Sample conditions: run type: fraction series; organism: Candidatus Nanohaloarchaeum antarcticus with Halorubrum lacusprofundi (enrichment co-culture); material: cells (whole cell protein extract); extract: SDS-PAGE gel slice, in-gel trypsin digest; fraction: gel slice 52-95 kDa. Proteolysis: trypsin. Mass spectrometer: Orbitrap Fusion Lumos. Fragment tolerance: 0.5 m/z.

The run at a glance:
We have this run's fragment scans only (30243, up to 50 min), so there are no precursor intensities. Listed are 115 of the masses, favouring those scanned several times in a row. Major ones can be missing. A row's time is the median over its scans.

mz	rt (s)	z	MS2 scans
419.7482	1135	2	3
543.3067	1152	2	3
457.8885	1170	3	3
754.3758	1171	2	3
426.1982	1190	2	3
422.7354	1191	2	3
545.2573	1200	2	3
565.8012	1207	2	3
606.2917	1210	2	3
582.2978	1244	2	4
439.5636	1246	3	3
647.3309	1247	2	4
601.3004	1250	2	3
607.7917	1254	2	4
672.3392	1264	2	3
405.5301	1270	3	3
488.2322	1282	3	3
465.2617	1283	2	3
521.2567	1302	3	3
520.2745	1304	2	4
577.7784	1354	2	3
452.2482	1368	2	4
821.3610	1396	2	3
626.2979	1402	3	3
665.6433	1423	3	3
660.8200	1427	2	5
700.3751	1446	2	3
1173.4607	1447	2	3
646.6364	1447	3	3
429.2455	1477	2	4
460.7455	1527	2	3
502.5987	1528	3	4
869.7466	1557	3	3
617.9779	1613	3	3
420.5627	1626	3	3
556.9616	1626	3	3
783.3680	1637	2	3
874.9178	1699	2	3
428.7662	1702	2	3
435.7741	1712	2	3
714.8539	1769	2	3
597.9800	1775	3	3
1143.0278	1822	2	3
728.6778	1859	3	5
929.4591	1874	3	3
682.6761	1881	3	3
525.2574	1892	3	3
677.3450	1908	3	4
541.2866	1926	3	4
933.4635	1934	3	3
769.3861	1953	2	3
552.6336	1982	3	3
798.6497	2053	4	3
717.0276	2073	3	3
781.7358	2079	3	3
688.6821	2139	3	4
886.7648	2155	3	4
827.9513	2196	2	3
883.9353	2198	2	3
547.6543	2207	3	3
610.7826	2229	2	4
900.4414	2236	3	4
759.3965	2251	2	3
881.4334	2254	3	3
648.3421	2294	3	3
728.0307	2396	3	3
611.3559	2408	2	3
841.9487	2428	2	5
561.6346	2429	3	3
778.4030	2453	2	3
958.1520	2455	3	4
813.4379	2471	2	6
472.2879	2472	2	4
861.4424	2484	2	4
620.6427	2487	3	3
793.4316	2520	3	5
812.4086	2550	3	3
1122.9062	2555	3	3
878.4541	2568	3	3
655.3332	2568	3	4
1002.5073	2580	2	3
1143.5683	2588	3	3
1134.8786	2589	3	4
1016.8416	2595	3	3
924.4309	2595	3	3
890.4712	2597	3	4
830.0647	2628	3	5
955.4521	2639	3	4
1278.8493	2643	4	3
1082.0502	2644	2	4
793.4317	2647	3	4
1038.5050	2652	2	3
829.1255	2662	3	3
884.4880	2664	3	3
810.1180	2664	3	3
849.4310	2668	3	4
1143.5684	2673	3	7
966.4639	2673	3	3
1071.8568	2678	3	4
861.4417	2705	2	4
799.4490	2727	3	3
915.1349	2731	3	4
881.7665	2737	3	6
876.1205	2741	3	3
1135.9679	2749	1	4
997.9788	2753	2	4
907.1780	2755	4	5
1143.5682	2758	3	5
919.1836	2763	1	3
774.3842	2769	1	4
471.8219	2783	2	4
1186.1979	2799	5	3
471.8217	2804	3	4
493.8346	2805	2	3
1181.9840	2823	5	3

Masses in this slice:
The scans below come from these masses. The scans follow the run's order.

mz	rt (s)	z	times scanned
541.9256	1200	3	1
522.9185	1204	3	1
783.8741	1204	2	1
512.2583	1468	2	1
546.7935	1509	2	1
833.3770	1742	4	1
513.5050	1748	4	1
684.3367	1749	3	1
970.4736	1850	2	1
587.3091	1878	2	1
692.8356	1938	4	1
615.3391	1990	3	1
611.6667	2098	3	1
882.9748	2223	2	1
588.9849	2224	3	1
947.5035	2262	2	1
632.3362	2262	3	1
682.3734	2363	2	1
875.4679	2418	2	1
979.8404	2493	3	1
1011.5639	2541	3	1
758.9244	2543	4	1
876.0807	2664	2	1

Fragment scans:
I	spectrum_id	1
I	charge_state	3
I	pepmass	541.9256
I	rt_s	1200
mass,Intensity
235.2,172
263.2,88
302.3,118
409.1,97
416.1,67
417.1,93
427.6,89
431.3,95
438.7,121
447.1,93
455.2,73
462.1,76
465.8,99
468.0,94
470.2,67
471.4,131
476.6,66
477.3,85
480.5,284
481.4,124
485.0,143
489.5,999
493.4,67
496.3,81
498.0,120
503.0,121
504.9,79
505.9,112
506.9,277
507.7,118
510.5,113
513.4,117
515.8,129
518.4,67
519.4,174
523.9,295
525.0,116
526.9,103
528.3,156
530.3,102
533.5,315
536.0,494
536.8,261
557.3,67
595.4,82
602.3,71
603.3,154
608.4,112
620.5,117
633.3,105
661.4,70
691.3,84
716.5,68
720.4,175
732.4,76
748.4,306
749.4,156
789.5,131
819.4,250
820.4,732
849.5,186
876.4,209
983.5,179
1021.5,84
Best match: FRGSATQSGEH(cam)AYR
ID confidence: favoured, 75%
Also possible: anything else (outside chance, 25%)
Peaks accounted for: 438.7 y7²⁺; 447.1 b9²⁺; 519.4 b5; 536.0 precursor-H2O³⁺; 602.3 b6-H2O; 603.3 y4; 608.4 b11²⁺; 716.5 b13-H2O²⁺; 732.4 y5; 748.4 b7; 749.4 b7 M+1; 789.5 y6; 876.4 y7; 1021.5 b10

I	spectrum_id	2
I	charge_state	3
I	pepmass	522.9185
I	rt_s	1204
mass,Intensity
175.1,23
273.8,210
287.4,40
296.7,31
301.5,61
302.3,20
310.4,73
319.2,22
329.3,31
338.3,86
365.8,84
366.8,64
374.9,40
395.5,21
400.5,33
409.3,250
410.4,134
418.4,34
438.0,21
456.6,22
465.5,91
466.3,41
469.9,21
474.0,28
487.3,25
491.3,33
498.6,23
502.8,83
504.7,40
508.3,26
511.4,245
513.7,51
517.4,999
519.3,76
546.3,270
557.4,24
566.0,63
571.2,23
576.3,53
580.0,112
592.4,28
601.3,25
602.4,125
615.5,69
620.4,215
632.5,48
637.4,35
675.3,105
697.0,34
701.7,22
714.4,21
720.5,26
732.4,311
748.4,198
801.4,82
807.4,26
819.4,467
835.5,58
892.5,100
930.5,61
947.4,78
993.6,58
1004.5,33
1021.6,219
Best match: FRGSATQSGEHAYR
ID confidence: secure, 99%
Peaks accounted for: 175.1 y1; 273.8 y4²⁺ or y7³⁺; 338.3 y2; 365.8 b7-H2O²⁺; 374.9 b7²⁺; 409.3 y3; 418.4 b8²⁺; 491.3 a5; 511.4 b10²⁺; 519.3 b5; 546.3 y4; 580.0 b11²⁺; 592.4 a6; 602.4 b6-H2O; 615.5 b12²⁺; 620.4 b6; 632.5 y12²⁺; 675.3 y5; 697.0 b13²⁺; 714.4 y6-H2O; 732.4 y6; 748.4 b7; 801.4 y7-H2O; 819.4 y7; 835.5 b8; 892.5 b9; 947.4 y8; 1004.5 b10-NH3; 1021.6 b10

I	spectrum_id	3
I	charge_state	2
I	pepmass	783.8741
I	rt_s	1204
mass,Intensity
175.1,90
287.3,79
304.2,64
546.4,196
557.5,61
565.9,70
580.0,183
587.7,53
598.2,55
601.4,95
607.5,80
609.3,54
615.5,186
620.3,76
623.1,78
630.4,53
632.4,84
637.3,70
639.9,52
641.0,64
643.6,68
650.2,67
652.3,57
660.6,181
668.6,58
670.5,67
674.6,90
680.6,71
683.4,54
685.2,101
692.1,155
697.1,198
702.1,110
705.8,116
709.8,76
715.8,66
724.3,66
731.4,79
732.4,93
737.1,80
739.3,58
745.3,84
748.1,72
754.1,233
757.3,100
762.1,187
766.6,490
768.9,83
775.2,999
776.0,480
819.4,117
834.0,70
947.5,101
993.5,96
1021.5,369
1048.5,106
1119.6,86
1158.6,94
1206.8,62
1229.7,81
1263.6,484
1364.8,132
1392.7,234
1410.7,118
Same neutral mass as scan 2, at another charge and at about the same time. Recurring here: that scan's b12²⁺, b13²⁺, y1, y4, y6, y7, y8 and y12²⁺.
Best match: FRGSATQSGEHAYR
ID confidence: secure, 99%
Peaks accounted for: 175.1 y1; 287.3 b2-NH3; 304.2 b2; 546.4 y4; 580.0 b11²⁺; 615.5 b12²⁺; 620.3 b6; 632.4 y12²⁺; 697.1 b13²⁺; 731.4 b7-NH3; 732.4 y6; 775.2 precursor-H2O²⁺; 819.4 y7; 947.5 y8; 993.5 a10; 1021.5 b10; 1048.5 y9; 1119.6 y10; 1158.6 b11; 1206.8 y11; 1229.7 b12; 1263.6 y12; 1392.7 b13

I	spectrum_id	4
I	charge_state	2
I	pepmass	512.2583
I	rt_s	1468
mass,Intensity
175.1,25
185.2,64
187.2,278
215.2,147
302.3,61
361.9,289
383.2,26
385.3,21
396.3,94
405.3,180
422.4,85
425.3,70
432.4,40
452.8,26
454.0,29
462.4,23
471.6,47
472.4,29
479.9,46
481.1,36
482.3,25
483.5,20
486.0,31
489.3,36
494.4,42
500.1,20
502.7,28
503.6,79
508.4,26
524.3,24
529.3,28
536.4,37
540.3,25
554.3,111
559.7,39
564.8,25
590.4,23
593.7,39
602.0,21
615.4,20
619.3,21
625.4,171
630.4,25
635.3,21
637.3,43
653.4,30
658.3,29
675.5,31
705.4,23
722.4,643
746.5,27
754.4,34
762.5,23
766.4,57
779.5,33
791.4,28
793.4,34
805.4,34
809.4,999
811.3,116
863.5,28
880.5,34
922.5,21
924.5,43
Best match: TLSPAESYR
ID confidence: secure, 98%
Peaks accounted for: 175.1 y1; 187.2 a2; 215.2 b2; 302.3 b3; 361.9 y6²⁺; 396.3 y7-H2O²⁺; 405.3 y7²⁺; 425.3 y3; 554.3 y4; 625.4 y5; 722.4 y6; 791.4 y7-H2O; 809.4 y7; 922.5 y8

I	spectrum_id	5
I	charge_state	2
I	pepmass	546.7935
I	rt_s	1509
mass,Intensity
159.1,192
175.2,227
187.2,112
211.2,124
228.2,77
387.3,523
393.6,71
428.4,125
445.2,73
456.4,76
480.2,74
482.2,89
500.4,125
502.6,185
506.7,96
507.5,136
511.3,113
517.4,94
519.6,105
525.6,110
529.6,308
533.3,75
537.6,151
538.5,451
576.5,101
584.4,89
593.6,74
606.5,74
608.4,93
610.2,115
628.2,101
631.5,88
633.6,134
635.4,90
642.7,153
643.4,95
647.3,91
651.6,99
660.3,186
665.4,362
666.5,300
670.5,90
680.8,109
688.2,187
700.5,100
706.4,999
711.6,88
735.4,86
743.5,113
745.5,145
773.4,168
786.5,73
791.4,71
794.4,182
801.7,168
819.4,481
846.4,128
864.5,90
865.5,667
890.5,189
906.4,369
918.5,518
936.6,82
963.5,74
Best match: ARAEYDLVR
ID confidence: secure, 99%
Peaks accounted for: 175.2 y1; 211.2 b2-NH3; 228.2 b2; 387.3 y3; 428.4 b4; 511.3 y8²⁺; 665.4 y5; 706.4 b6; 791.4 a7; 794.4 y6; 819.4 b7; 865.5 y7; 890.5 a8; 918.5 b8

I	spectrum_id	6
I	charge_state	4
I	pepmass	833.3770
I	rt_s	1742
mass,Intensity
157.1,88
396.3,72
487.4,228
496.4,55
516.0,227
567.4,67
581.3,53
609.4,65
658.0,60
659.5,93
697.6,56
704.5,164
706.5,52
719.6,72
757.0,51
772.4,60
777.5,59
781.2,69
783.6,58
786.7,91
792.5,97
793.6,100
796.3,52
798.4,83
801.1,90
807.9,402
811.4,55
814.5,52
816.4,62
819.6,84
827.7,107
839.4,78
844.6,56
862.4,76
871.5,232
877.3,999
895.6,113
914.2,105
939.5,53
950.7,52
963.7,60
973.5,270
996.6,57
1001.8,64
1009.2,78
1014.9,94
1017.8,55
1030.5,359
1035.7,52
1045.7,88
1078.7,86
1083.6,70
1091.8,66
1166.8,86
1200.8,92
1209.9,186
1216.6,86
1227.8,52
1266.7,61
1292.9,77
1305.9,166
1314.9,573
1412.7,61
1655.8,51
Best match: not identified

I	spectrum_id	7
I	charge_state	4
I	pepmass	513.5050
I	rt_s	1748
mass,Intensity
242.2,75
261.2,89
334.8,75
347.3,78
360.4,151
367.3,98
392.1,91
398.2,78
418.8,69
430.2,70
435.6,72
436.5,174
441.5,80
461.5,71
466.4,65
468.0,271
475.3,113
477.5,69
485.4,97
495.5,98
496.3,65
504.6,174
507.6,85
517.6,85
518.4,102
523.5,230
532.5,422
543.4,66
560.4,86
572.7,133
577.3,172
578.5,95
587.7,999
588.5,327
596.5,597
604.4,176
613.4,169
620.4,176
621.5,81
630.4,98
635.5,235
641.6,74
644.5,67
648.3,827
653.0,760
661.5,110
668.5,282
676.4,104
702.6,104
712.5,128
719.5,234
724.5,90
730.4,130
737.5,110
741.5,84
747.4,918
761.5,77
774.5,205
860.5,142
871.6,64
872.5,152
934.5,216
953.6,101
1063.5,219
Best match: ADRFSAVLQEC(cam)GIEKGDR
ID confidence: secure, 99%
Peaks accounted for: 347.3 y3; 398.2 y10³⁺; 435.6 y11³⁺; 468.0 y8²⁺; 475.3 y4; 523.5 y9-H2O²⁺; 532.5 y9²⁺; 577.3 b5; 596.5 y10²⁺; 604.4 y5; 630.4 b6-H2O or b11-H2O²⁺; 648.3 b6; 653.0 y11²⁺; 702.6 y12²⁺; 719.5 a7; 724.5 b13²⁺; 730.4 b7-NH3; 747.4 b7; 774.5 y7; 860.5 b8; 872.5 b16-H2O²⁺; 934.5 y8; 1063.5 y9

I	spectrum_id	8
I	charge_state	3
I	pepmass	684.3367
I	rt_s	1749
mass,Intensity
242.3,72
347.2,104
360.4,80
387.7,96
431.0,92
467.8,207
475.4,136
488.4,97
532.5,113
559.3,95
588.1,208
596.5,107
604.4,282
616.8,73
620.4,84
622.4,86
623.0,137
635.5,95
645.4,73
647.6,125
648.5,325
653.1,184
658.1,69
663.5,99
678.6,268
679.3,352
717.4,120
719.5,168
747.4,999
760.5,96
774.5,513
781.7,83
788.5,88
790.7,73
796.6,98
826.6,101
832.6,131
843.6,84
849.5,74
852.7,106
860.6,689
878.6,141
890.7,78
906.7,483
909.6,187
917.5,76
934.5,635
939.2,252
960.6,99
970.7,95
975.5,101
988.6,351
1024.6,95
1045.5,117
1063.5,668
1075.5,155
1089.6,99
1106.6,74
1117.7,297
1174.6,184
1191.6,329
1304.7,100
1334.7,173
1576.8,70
The same neutral mass as scan 7, in a different charge state and at about the same time. Shared peaks include that scan's y5, y7, y8, y8²⁺, y9, y9²⁺, y10²⁺ and y11²⁺.
Best match: ADRFSAVLQEC(cam)GIEKGDR
ID confidence: secure, 99%
Peaks accounted for: 347.2 y3; 387.7 y7²⁺; 431.0 b8²⁺; 467.8 y8²⁺; 475.4 y4; 532.5 y9²⁺; 559.3 b5-H2O or b10²⁺; 588.1 b16³⁺ or y10-NH3²⁺; 596.5 y10²⁺; 604.4 y5; 620.4 a6; 622.4 y16³⁺; 648.5 b6; 653.1 y11²⁺; 678.6 precursor-H2O³⁺; 717.4 y6; 719.5 a7; 747.4 b7; 774.5 y7; 781.7 y14²⁺; 843.6 b8-NH3; 860.6 b8; 917.5 y8-NH3; 934.5 y8; 939.2 b17²⁺; 988.6 b9; 1045.5 y9-H2O; 1063.5 y9; 1117.7 b10; 1174.6 y10-NH3; 1191.6 y10; 1304.7 y11; 1334.7 b12; 1576.8 b14

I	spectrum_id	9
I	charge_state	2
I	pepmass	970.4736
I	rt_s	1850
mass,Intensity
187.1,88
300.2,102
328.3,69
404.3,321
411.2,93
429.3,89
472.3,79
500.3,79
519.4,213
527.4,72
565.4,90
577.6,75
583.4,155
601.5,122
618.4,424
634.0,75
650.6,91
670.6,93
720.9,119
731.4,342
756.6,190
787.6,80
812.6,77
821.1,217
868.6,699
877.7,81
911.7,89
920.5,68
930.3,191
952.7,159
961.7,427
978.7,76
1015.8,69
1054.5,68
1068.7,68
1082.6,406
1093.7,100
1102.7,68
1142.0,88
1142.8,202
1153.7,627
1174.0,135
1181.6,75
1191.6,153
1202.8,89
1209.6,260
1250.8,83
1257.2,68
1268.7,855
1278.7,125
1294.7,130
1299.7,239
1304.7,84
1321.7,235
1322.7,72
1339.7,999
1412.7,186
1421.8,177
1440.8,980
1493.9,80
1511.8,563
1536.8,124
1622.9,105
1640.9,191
Best match: EGLEATADADVHIVDTAGR
ID confidence: secure, 99%
Peaks accounted for: 187.1 b2; 300.2 b3; 404.3 y4; 411.2 b4-H2O; 429.3 b4; 472.3 a5; 500.3 b5; 519.4 y5; 577.6 y11²⁺; 583.4 b6-H2O; 601.5 b6; 618.4 y6; 670.6 y13²⁺; 720.9 y14²⁺; 731.4 y7; 756.6 y15²⁺; 787.6 b8; 821.1 y16²⁺; 868.6 y8; 877.7 y17²⁺; 961.7 precursor-H2O²⁺; 1054.5 b11-H2O; 1082.6 y10; 1153.7 y11; 1181.6 a12; 1191.6 b12-H2O; 1209.6 b12; 1250.8 y12-H2O; 1268.7 y12; 1294.7 a13; 1304.7 b13-H2O; 1321.7 y13-H2O; 1339.7 y13; 1421.8 b14; 1440.8 y14; 1493.9 y15-H2O; 1511.8 y15; 1536.8 b15; 1622.9 y16-H2O; 1640.9 y16

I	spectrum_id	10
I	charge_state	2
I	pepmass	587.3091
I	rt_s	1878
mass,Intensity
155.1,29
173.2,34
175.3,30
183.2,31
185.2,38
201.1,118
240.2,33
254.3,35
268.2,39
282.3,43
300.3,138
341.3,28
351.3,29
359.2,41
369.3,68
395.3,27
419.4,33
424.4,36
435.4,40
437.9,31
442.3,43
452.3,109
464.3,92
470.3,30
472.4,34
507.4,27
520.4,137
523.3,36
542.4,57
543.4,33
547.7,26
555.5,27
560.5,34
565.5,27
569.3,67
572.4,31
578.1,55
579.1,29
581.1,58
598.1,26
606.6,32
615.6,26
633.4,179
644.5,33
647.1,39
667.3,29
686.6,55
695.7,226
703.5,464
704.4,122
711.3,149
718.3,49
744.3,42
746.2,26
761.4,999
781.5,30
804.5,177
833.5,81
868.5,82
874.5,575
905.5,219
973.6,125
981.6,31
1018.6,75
Best match: EAVLGALTEDR
ID confidence: secure, 99%
Peaks accounted for: 173.2 a2; 175.3 y1; 183.2 b2-H2O; 201.1 b2; 282.3 b3-H2O; 300.3 b3; 395.3 b4-H2O; 419.4 y3; 442.3 a5; 452.3 b5-H2O; 470.3 b5; 520.4 y4; 523.3 b6-H2O; 633.4 y5; 704.4 y6; 761.4 y7; 874.5 y8; 973.6 y9; 981.6 b10-H2O

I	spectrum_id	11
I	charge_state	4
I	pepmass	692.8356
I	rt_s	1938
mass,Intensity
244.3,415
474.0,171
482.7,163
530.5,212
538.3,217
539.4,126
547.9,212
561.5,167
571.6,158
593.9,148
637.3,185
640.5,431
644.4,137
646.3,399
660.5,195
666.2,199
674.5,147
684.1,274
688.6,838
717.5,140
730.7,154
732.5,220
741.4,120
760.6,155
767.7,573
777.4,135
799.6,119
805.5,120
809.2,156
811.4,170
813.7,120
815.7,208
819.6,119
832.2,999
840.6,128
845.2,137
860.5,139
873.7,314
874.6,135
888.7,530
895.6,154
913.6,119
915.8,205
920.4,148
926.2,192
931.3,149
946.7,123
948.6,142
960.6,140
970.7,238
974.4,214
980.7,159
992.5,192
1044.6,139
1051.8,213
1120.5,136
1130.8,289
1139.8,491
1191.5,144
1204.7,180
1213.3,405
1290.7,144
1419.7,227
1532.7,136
Best match: EGHDVKYYIEAESDREIGEGFVPK at M+1
ID confidence: secure, 99%
Peaks accounted for: 244.3 y2; 538.3 b5; 666.2 b6; 688.6 precursor-H2O⁴⁺; 741.4 b19³⁺; 767.7 y14²⁺; 777.4 y20³⁺; 811.4 b7-H2O; 815.7 y21³⁺; 832.2 y15²⁺; 888.7 y16²⁺; 974.4 b8-H2O; 992.5 b8; 1051.8 y18²⁺; 1130.8 b20-H2O²⁺; 1139.8 b20²⁺; 1213.3 b21²⁺

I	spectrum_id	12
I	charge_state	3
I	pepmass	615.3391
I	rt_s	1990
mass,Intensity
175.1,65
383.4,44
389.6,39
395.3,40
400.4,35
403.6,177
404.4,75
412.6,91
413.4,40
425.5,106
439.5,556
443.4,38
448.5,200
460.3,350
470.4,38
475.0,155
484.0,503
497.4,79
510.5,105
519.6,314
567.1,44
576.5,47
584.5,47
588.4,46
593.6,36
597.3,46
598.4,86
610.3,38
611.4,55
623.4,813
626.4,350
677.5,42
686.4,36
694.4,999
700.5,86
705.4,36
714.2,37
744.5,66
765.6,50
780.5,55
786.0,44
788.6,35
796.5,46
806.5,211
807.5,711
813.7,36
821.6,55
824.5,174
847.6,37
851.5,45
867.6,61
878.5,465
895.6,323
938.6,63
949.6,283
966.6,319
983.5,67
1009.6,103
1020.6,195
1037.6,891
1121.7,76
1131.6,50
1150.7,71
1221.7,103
Best match: RIINEPTAAALAYGLDR
ID confidence: probable, 95%
Peaks accounted for: 175.1 y1; 383.4 b3; 412.6 b7²⁺; 439.5 b8-H2O²⁺ or y8²⁺; 448.5 b8²⁺; 460.3 y4; 475.0 b9-H2O²⁺ or y9²⁺; 484.0 b9²⁺; 497.4 b4; 510.5 b10-H2O²⁺ or y10²⁺; 519.6 b10²⁺; 598.4 a5; 611.4 b12²⁺; 623.4 y5; 626.4 b5; 694.4 y6; 705.4 b6-H2O; 796.5 a7; 806.5 b7-H2O; 807.5 y7; 824.5 b7; 878.5 y8; 895.6 b8; 949.6 y9; 966.6 b9; 1009.6 a10; 1020.6 y10; 1037.6 b10; 1121.7 y11; 1150.7 b11; 1221.7 b12

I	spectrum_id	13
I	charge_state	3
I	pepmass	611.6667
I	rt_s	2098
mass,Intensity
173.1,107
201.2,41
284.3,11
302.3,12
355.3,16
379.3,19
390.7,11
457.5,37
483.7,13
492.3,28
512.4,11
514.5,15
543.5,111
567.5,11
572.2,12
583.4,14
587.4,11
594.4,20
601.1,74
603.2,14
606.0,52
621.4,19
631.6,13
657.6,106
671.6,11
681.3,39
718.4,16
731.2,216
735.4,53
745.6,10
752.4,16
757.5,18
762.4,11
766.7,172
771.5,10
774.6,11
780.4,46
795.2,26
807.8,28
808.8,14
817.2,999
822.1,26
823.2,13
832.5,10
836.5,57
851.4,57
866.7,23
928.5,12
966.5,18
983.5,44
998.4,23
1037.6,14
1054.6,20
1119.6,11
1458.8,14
Best match: TVTAFLDGDRGGELILR
ID confidence: secure, 99%
Peaks accounted for: 173.1 a2; 457.5 y8²⁺; 492.3 a5; 543.5 y10²⁺; 601.1 y11²⁺; 606.0 precursor-H2O³⁺; 657.6 y12²⁺; 731.2 y13²⁺; 766.7 y14²⁺; 807.8 y15-H2O²⁺; 817.2 y15²⁺; 866.7 y16²⁺

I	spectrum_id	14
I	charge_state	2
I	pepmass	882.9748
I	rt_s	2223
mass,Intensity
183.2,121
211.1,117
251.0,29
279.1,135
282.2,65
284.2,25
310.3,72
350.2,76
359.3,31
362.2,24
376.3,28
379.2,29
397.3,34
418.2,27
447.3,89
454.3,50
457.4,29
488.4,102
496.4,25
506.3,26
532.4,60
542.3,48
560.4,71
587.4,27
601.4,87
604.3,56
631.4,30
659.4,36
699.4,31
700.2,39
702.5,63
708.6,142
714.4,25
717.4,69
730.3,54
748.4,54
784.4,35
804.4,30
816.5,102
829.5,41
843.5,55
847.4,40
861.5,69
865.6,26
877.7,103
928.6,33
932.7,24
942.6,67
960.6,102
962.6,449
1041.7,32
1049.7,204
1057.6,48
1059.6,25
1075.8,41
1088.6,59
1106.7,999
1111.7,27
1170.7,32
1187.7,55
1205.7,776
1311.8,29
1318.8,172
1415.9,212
Best match: YDAPIVGSPYTIELVK
ID confidence: secure, 99%
Peaks accounted for: 279.1 b2; 350.2 b3; 359.3 y3; 447.3 b4; 488.4 y4; 532.4 a5; 542.3 b5-H2O; 560.4 b5; 601.4 y5; 631.4 a6; 659.4 b6; 702.5 y6; 708.6 y13²⁺; 865.6 y7; 962.6 y8; 1049.7 y9; 1088.6 y10-H2O; 1106.7 y10; 1187.7 y11-H2O; 1205.7 y11; 1318.8 y12; 1415.9 y13

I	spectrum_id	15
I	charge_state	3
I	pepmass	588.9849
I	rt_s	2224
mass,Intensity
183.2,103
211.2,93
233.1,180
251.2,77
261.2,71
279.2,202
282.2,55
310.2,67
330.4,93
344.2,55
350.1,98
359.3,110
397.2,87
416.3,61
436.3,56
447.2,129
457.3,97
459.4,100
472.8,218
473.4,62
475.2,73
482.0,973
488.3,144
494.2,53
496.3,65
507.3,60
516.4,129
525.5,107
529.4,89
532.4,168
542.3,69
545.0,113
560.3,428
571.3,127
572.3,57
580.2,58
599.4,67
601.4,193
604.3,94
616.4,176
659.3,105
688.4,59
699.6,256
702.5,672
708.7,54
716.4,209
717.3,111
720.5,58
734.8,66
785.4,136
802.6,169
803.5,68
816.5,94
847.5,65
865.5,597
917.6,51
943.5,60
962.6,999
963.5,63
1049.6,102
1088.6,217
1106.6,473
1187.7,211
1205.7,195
Same neutral mass as scan 14, in a different charge state and at about the same time. Shared peaks include that scan's y5, y6, y7, y8, y9, y10, y11 and y13²⁺.
Best match: YDAPIVGSPYTIELVK
ID confidence: secure, 99%
Peaks accounted for: 251.2 a2; 261.2 b2-H2O; 279.2 b2; 330.4 b6²⁺; 350.1 b3; 359.3 y3; 447.2 b4; 472.8 y8-H2O²⁺; 482.0 y8²⁺; 488.3 y4; 516.4 y9-H2O²⁺; 525.5 y9²⁺; 532.4 b10²⁺; 542.3 b5-H2O; 545.0 y10-H2O²⁺; 560.3 b5; 601.4 y5; 659.3 b6; 688.4 a7; 699.6 y13-H2O²⁺; 702.5 y6; 708.7 y13²⁺; 716.4 b7; 717.3 b7 M+1; 785.4 b8-H2O; 847.5 y7-H2O; 865.5 y7; 962.6 y8; 963.5 y8 M+1; 1049.6 y9; 1088.6 y10-H2O; 1106.6 y10; 1187.7 y11-H2O; 1205.7 y11

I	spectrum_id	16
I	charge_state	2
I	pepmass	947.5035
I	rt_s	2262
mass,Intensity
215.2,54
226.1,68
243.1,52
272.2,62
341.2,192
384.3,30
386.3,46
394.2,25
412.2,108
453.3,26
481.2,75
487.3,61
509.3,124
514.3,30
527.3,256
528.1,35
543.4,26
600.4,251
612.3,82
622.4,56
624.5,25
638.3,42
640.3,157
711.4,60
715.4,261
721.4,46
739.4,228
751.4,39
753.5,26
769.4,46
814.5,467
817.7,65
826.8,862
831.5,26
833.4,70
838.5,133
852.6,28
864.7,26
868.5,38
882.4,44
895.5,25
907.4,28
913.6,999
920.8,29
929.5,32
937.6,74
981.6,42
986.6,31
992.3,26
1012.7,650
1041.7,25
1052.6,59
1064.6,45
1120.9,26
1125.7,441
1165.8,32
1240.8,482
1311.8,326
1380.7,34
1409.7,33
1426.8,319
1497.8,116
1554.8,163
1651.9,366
Best match: IEPGADADLVVVDLTNPR
ID confidence: secure, 99%
Peaks accounted for: 215.2 a2; 226.1 b2-NH3; 243.1 b2; 272.2 y2; 386.3 y3; 487.3 y4; 600.4 y5; 715.4 y6; 751.4 b8-H2O; 769.4 b8; 814.5 y7; 826.8 y16²⁺; 882.4 b9; 913.6 y8; 981.6 b10; 1012.7 y9; 1052.6 a11; 1125.7 y10; 1240.8 y11; 1311.8 y12; 1409.7 y13-NH3; 1426.8 y13; 1497.8 y14; 1554.8 y15; 1651.9 y16

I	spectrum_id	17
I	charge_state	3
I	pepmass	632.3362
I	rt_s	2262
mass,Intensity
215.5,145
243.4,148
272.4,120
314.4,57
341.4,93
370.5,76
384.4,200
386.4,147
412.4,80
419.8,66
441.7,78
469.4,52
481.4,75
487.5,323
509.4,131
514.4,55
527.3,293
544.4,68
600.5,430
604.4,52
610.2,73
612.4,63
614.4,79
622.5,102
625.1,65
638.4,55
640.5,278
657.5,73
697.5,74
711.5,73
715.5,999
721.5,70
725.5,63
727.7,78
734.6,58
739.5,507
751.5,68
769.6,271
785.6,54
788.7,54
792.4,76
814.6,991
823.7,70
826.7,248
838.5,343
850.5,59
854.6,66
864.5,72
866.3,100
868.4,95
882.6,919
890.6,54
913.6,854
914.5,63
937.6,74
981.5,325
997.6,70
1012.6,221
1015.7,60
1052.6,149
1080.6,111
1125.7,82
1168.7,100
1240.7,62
Best match: IEPGADADLVVVDLTNPR at M+1
ID confidence: secure, 99%
Peaks accounted for: 243.4 b2; 272.4 y2; 386.4 y3; 469.4 y4-H2O; 487.5 y4; 600.5 y5; 697.5 y6-H2O; 715.5 y6; 751.5 b8-H2O; 769.6 b8; 814.6 y7; 826.7 y16²⁺; 864.5 b9-H2O; 882.6 b9; 913.6 y8; 914.5 y8 M+1; 981.5 b10; 1012.6 y9; 1080.6 b11; 1125.7 y10; 1240.7 y11

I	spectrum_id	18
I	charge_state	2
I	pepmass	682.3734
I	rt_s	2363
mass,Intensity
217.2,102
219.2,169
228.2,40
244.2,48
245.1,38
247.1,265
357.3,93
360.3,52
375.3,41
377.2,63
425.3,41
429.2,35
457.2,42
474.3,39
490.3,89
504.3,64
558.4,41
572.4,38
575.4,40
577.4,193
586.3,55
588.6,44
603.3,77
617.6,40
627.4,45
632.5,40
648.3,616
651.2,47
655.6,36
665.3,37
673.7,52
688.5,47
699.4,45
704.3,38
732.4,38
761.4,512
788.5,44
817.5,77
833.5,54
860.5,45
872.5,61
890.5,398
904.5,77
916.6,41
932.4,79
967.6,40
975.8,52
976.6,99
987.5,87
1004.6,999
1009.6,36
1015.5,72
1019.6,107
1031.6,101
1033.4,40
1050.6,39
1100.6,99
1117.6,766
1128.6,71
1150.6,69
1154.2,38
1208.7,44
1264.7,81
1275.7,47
Best match: VFINEIASLAMR
ID confidence: secure, 99%
Peaks accounted for: 219.2 a2; 247.1 b2; 360.3 b3; 377.2 y3; 457.2 b4-NH3; 474.3 b4; 490.3 y4; 575.4 a5; 577.4 y5; 586.3 b5-NH3; 603.3 b5; 648.3 y6; 699.4 b6-NH3; 761.4 y7; 872.5 y8-H2O; 890.5 y8; 987.5 b9; 1004.6 y9; 1100.6 y10-NH3; 1117.6 y10; 1264.7 y11

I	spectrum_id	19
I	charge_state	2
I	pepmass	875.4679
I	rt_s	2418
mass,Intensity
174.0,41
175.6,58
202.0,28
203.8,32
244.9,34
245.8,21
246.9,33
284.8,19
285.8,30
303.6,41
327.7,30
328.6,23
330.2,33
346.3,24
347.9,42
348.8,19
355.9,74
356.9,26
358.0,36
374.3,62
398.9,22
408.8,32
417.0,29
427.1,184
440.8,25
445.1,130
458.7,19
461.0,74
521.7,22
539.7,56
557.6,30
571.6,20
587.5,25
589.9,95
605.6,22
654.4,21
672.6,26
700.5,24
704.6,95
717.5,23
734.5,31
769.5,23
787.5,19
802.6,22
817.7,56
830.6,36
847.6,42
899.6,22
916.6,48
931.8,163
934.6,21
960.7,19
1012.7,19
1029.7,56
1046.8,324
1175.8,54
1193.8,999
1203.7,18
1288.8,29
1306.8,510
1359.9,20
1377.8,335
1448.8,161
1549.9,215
Best match: TVTAAIFDNLDELSIK
ID confidence: secure, 99%
Peaks accounted for: 539.7 b6-H2O; 557.6 b6; 571.6 y5-H2O; 589.9 y5; 704.6 b7 or y6; 817.7 y7; 916.6 b9-NH3; 931.8 y8; 1046.8 y9; 1175.8 y10-H2O; 1193.8 y10; 1288.8 y11-H2O; 1306.8 y11; 1359.9 y12-H2O; 1377.8 y12; 1448.8 y13; 1549.9 y14

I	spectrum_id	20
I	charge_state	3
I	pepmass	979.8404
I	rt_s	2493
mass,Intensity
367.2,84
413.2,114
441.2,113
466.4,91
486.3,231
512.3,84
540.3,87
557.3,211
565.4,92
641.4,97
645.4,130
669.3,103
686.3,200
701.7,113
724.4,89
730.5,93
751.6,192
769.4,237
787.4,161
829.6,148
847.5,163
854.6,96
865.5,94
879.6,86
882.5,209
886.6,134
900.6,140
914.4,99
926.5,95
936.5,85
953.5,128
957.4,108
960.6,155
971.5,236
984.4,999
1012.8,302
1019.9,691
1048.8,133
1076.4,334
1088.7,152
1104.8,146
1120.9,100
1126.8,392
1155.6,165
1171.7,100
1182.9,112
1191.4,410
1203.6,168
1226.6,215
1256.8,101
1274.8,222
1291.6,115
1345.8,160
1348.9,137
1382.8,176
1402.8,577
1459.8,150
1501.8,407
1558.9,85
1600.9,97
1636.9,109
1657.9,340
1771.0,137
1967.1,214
Best match: (cam)-SPDEAETLAPVLGVVGAADKISDAAGDIAK
ID confidence: favoured, 70%
Also possible: anything else (outside chance, 30%)
Peaks accounted for: 486.3 b4 or y5-NH3; 557.3 b5; 645.4 y7; 686.3 b6; 751.6 y16²⁺; 769.4 b7-H2O; 787.4 b7; 829.6 y18²⁺ or y9-H2O; 847.5 y9; 882.5 b8-H2O; 900.6 b8; 953.5 b9-H2O; 960.6 y10; 971.5 b9; 984.4 y21²⁺; 1019.9 y22²⁺; 1076.4 y23²⁺; 1088.7 y11; 1126.8 y24²⁺; 1191.4 y25²⁺; 1203.6 y12; 1226.6 y26²⁺; 1256.8 y13-H2O; 1274.8 y13; 1291.6 y27²⁺; 1345.8 y14; 1348.9 y28²⁺; 1402.8 y15; 1501.8 y16; 1600.9 y17; 1657.9 y18; 1771.0 y19; 1967.1 y21

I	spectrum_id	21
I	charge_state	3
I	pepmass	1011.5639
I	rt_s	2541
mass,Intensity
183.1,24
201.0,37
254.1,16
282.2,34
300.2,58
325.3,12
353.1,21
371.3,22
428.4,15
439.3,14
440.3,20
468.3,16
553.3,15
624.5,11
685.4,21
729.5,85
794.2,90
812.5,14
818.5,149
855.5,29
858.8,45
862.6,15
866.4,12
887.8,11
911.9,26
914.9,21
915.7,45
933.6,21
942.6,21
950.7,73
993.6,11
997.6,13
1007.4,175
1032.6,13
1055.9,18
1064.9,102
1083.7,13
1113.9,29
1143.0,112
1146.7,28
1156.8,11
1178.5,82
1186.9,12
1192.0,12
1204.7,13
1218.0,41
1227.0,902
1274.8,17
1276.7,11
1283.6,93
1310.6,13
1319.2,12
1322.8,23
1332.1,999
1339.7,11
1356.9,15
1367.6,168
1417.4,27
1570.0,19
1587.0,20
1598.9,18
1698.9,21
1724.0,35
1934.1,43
Best match: EAVAPLPAGVDLAIEPGRYVVADAGVLLTR
ID confidence: secure, 99%
Peaks accounted for: 183.1 b2-H2O; 201.0 b2; 282.2 b3-H2O; 300.2 b3; 353.1 b4-H2O; 729.5 y7; 794.2 y15²⁺; 818.5 y24³⁺; 858.8 y16²⁺; 911.9 y27³⁺; 914.9 y17²⁺; 950.7 y18²⁺; 1007.4 y19²⁺; 1064.9 y20²⁺; 1143.0 y22²⁺; 1178.5 y23²⁺; 1227.0 y24²⁺; 1283.6 y25²⁺; 1332.1 y26²⁺; 1367.6 y27²⁺; 1587.0 y15; 1698.9 y16-NH3

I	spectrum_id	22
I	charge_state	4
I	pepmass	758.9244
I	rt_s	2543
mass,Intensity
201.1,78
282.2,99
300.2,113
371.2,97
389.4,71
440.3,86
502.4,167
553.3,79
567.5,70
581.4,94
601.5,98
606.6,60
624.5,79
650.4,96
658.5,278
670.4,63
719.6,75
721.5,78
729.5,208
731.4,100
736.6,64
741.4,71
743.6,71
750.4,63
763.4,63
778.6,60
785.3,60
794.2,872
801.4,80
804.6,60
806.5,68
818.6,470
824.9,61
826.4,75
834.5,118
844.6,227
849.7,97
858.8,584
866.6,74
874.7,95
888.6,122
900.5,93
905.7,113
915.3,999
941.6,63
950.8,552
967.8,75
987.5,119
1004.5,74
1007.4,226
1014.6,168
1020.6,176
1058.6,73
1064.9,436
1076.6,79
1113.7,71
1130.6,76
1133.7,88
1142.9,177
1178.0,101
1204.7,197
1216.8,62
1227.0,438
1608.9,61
The same neutral mass as scan 21, in a different charge state and at about the same time. The peaks in common include that scan's y16²⁺, y17²⁺, y18²⁺, y19²⁺, y20²⁺, y22²⁺, y24²⁺ and y24³⁺.
Best match: EAVAPLPAGVDLAIEPGRYVVADAGVLLTR
ID confidence: secure, 99%
Peaks accounted for: 201.1 b2; 282.2 b3-H2O; 300.2 b3; 371.2 b4; 389.4 y3; 440.3 a5; 502.4 y4; 581.4 b6; 601.5 y5; 650.4 a7; 658.5 y6; 721.5 a8; 729.5 y7; 731.4 b8-H2O; 763.4 b16-H2O²⁺; 778.6 a9; 794.2 y15²⁺; 806.5 b9; 818.6 y24³⁺; 844.6 y8; 849.7 y16-H2O²⁺; 858.8 y16²⁺; 888.6 y26³⁺ or b10-NH3; 905.7 b10; 915.3 y17²⁺; 941.6 y18-H2O²⁺; 950.8 y18²⁺; 1007.4 y19²⁺; 1014.6 y10; 1020.6 b11; 1064.9 y20²⁺; 1113.7 y11; 1133.7 b12; 1142.9 y22²⁺; 1178.0 y23²⁺; 1204.7 b13; 1216.8 b25²⁺; 1227.0 y24²⁺

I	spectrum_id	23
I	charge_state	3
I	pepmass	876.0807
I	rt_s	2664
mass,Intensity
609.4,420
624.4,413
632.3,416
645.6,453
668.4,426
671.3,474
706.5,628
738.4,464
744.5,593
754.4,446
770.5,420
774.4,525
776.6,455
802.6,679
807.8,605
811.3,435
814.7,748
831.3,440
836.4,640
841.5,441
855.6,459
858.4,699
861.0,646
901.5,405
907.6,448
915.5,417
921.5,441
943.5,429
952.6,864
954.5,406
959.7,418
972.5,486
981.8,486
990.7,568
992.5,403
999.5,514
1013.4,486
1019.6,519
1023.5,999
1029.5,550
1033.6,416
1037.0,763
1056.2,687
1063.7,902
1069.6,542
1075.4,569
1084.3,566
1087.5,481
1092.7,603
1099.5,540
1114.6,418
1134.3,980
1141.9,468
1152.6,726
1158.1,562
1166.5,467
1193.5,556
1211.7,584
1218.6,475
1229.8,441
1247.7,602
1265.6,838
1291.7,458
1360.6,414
Best match: ATGSADDLAGC(cam)DLIIEAVFEDSDLK at M+1
ID confidence: favoured, 80%
Also possible: anything else (outside chance, 20%)
Peaks accounted for: 624.4 b13²⁺; 706.5 y6; 952.6 y8; 1023.5 y9; 1152.6 y10; 1247.7 b13; 1265.6 y11; 1360.6 b14

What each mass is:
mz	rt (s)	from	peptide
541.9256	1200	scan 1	FRGSATQSGEH(cam)AYR (uncertain)
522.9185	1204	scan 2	FRGSATQSGEHAYR
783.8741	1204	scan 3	FRGSATQSGEHAYR
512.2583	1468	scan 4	TLSPAESYR
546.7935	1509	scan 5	ARAEYDLVR
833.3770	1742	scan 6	no label
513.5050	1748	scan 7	ADRFSAVLQEC(cam)GIEKGDR
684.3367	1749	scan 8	ADRFSAVLQEC(cam)GIEKGDR
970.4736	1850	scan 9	EGLEATADADVHIVDTAGR
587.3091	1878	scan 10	EAVLGALTEDR
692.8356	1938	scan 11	EGHDVKYYIEAESDREIGEGFVPK at M+1
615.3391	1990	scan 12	RIINEPTAAALAYGLDR
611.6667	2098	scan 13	TVTAFLDGDRGGELILR
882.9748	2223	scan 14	YDAPIVGSPYTIELVK
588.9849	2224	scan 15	YDAPIVGSPYTIELVK
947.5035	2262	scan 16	IEPGADADLVVVDLTNPR
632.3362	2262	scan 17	IEPGADADLVVVDLTNPR at M+1
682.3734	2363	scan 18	VFINEIASLAMR
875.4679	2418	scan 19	TVTAAIFDNLDELSIK
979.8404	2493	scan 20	(cam)-SPDEAETLAPVLGVVGAADKISDAAGDIAK (uncertain)
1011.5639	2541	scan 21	EAVAPLPAGVDLAIEPGRYVVADAGVLLTR
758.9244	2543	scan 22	EAVAPLPAGVDLAIEPGRYVVADAGVLLTR
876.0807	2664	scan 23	ATGSADDLAGC(cam)DLIIEAVFEDSDLK at M+1 (uncertain)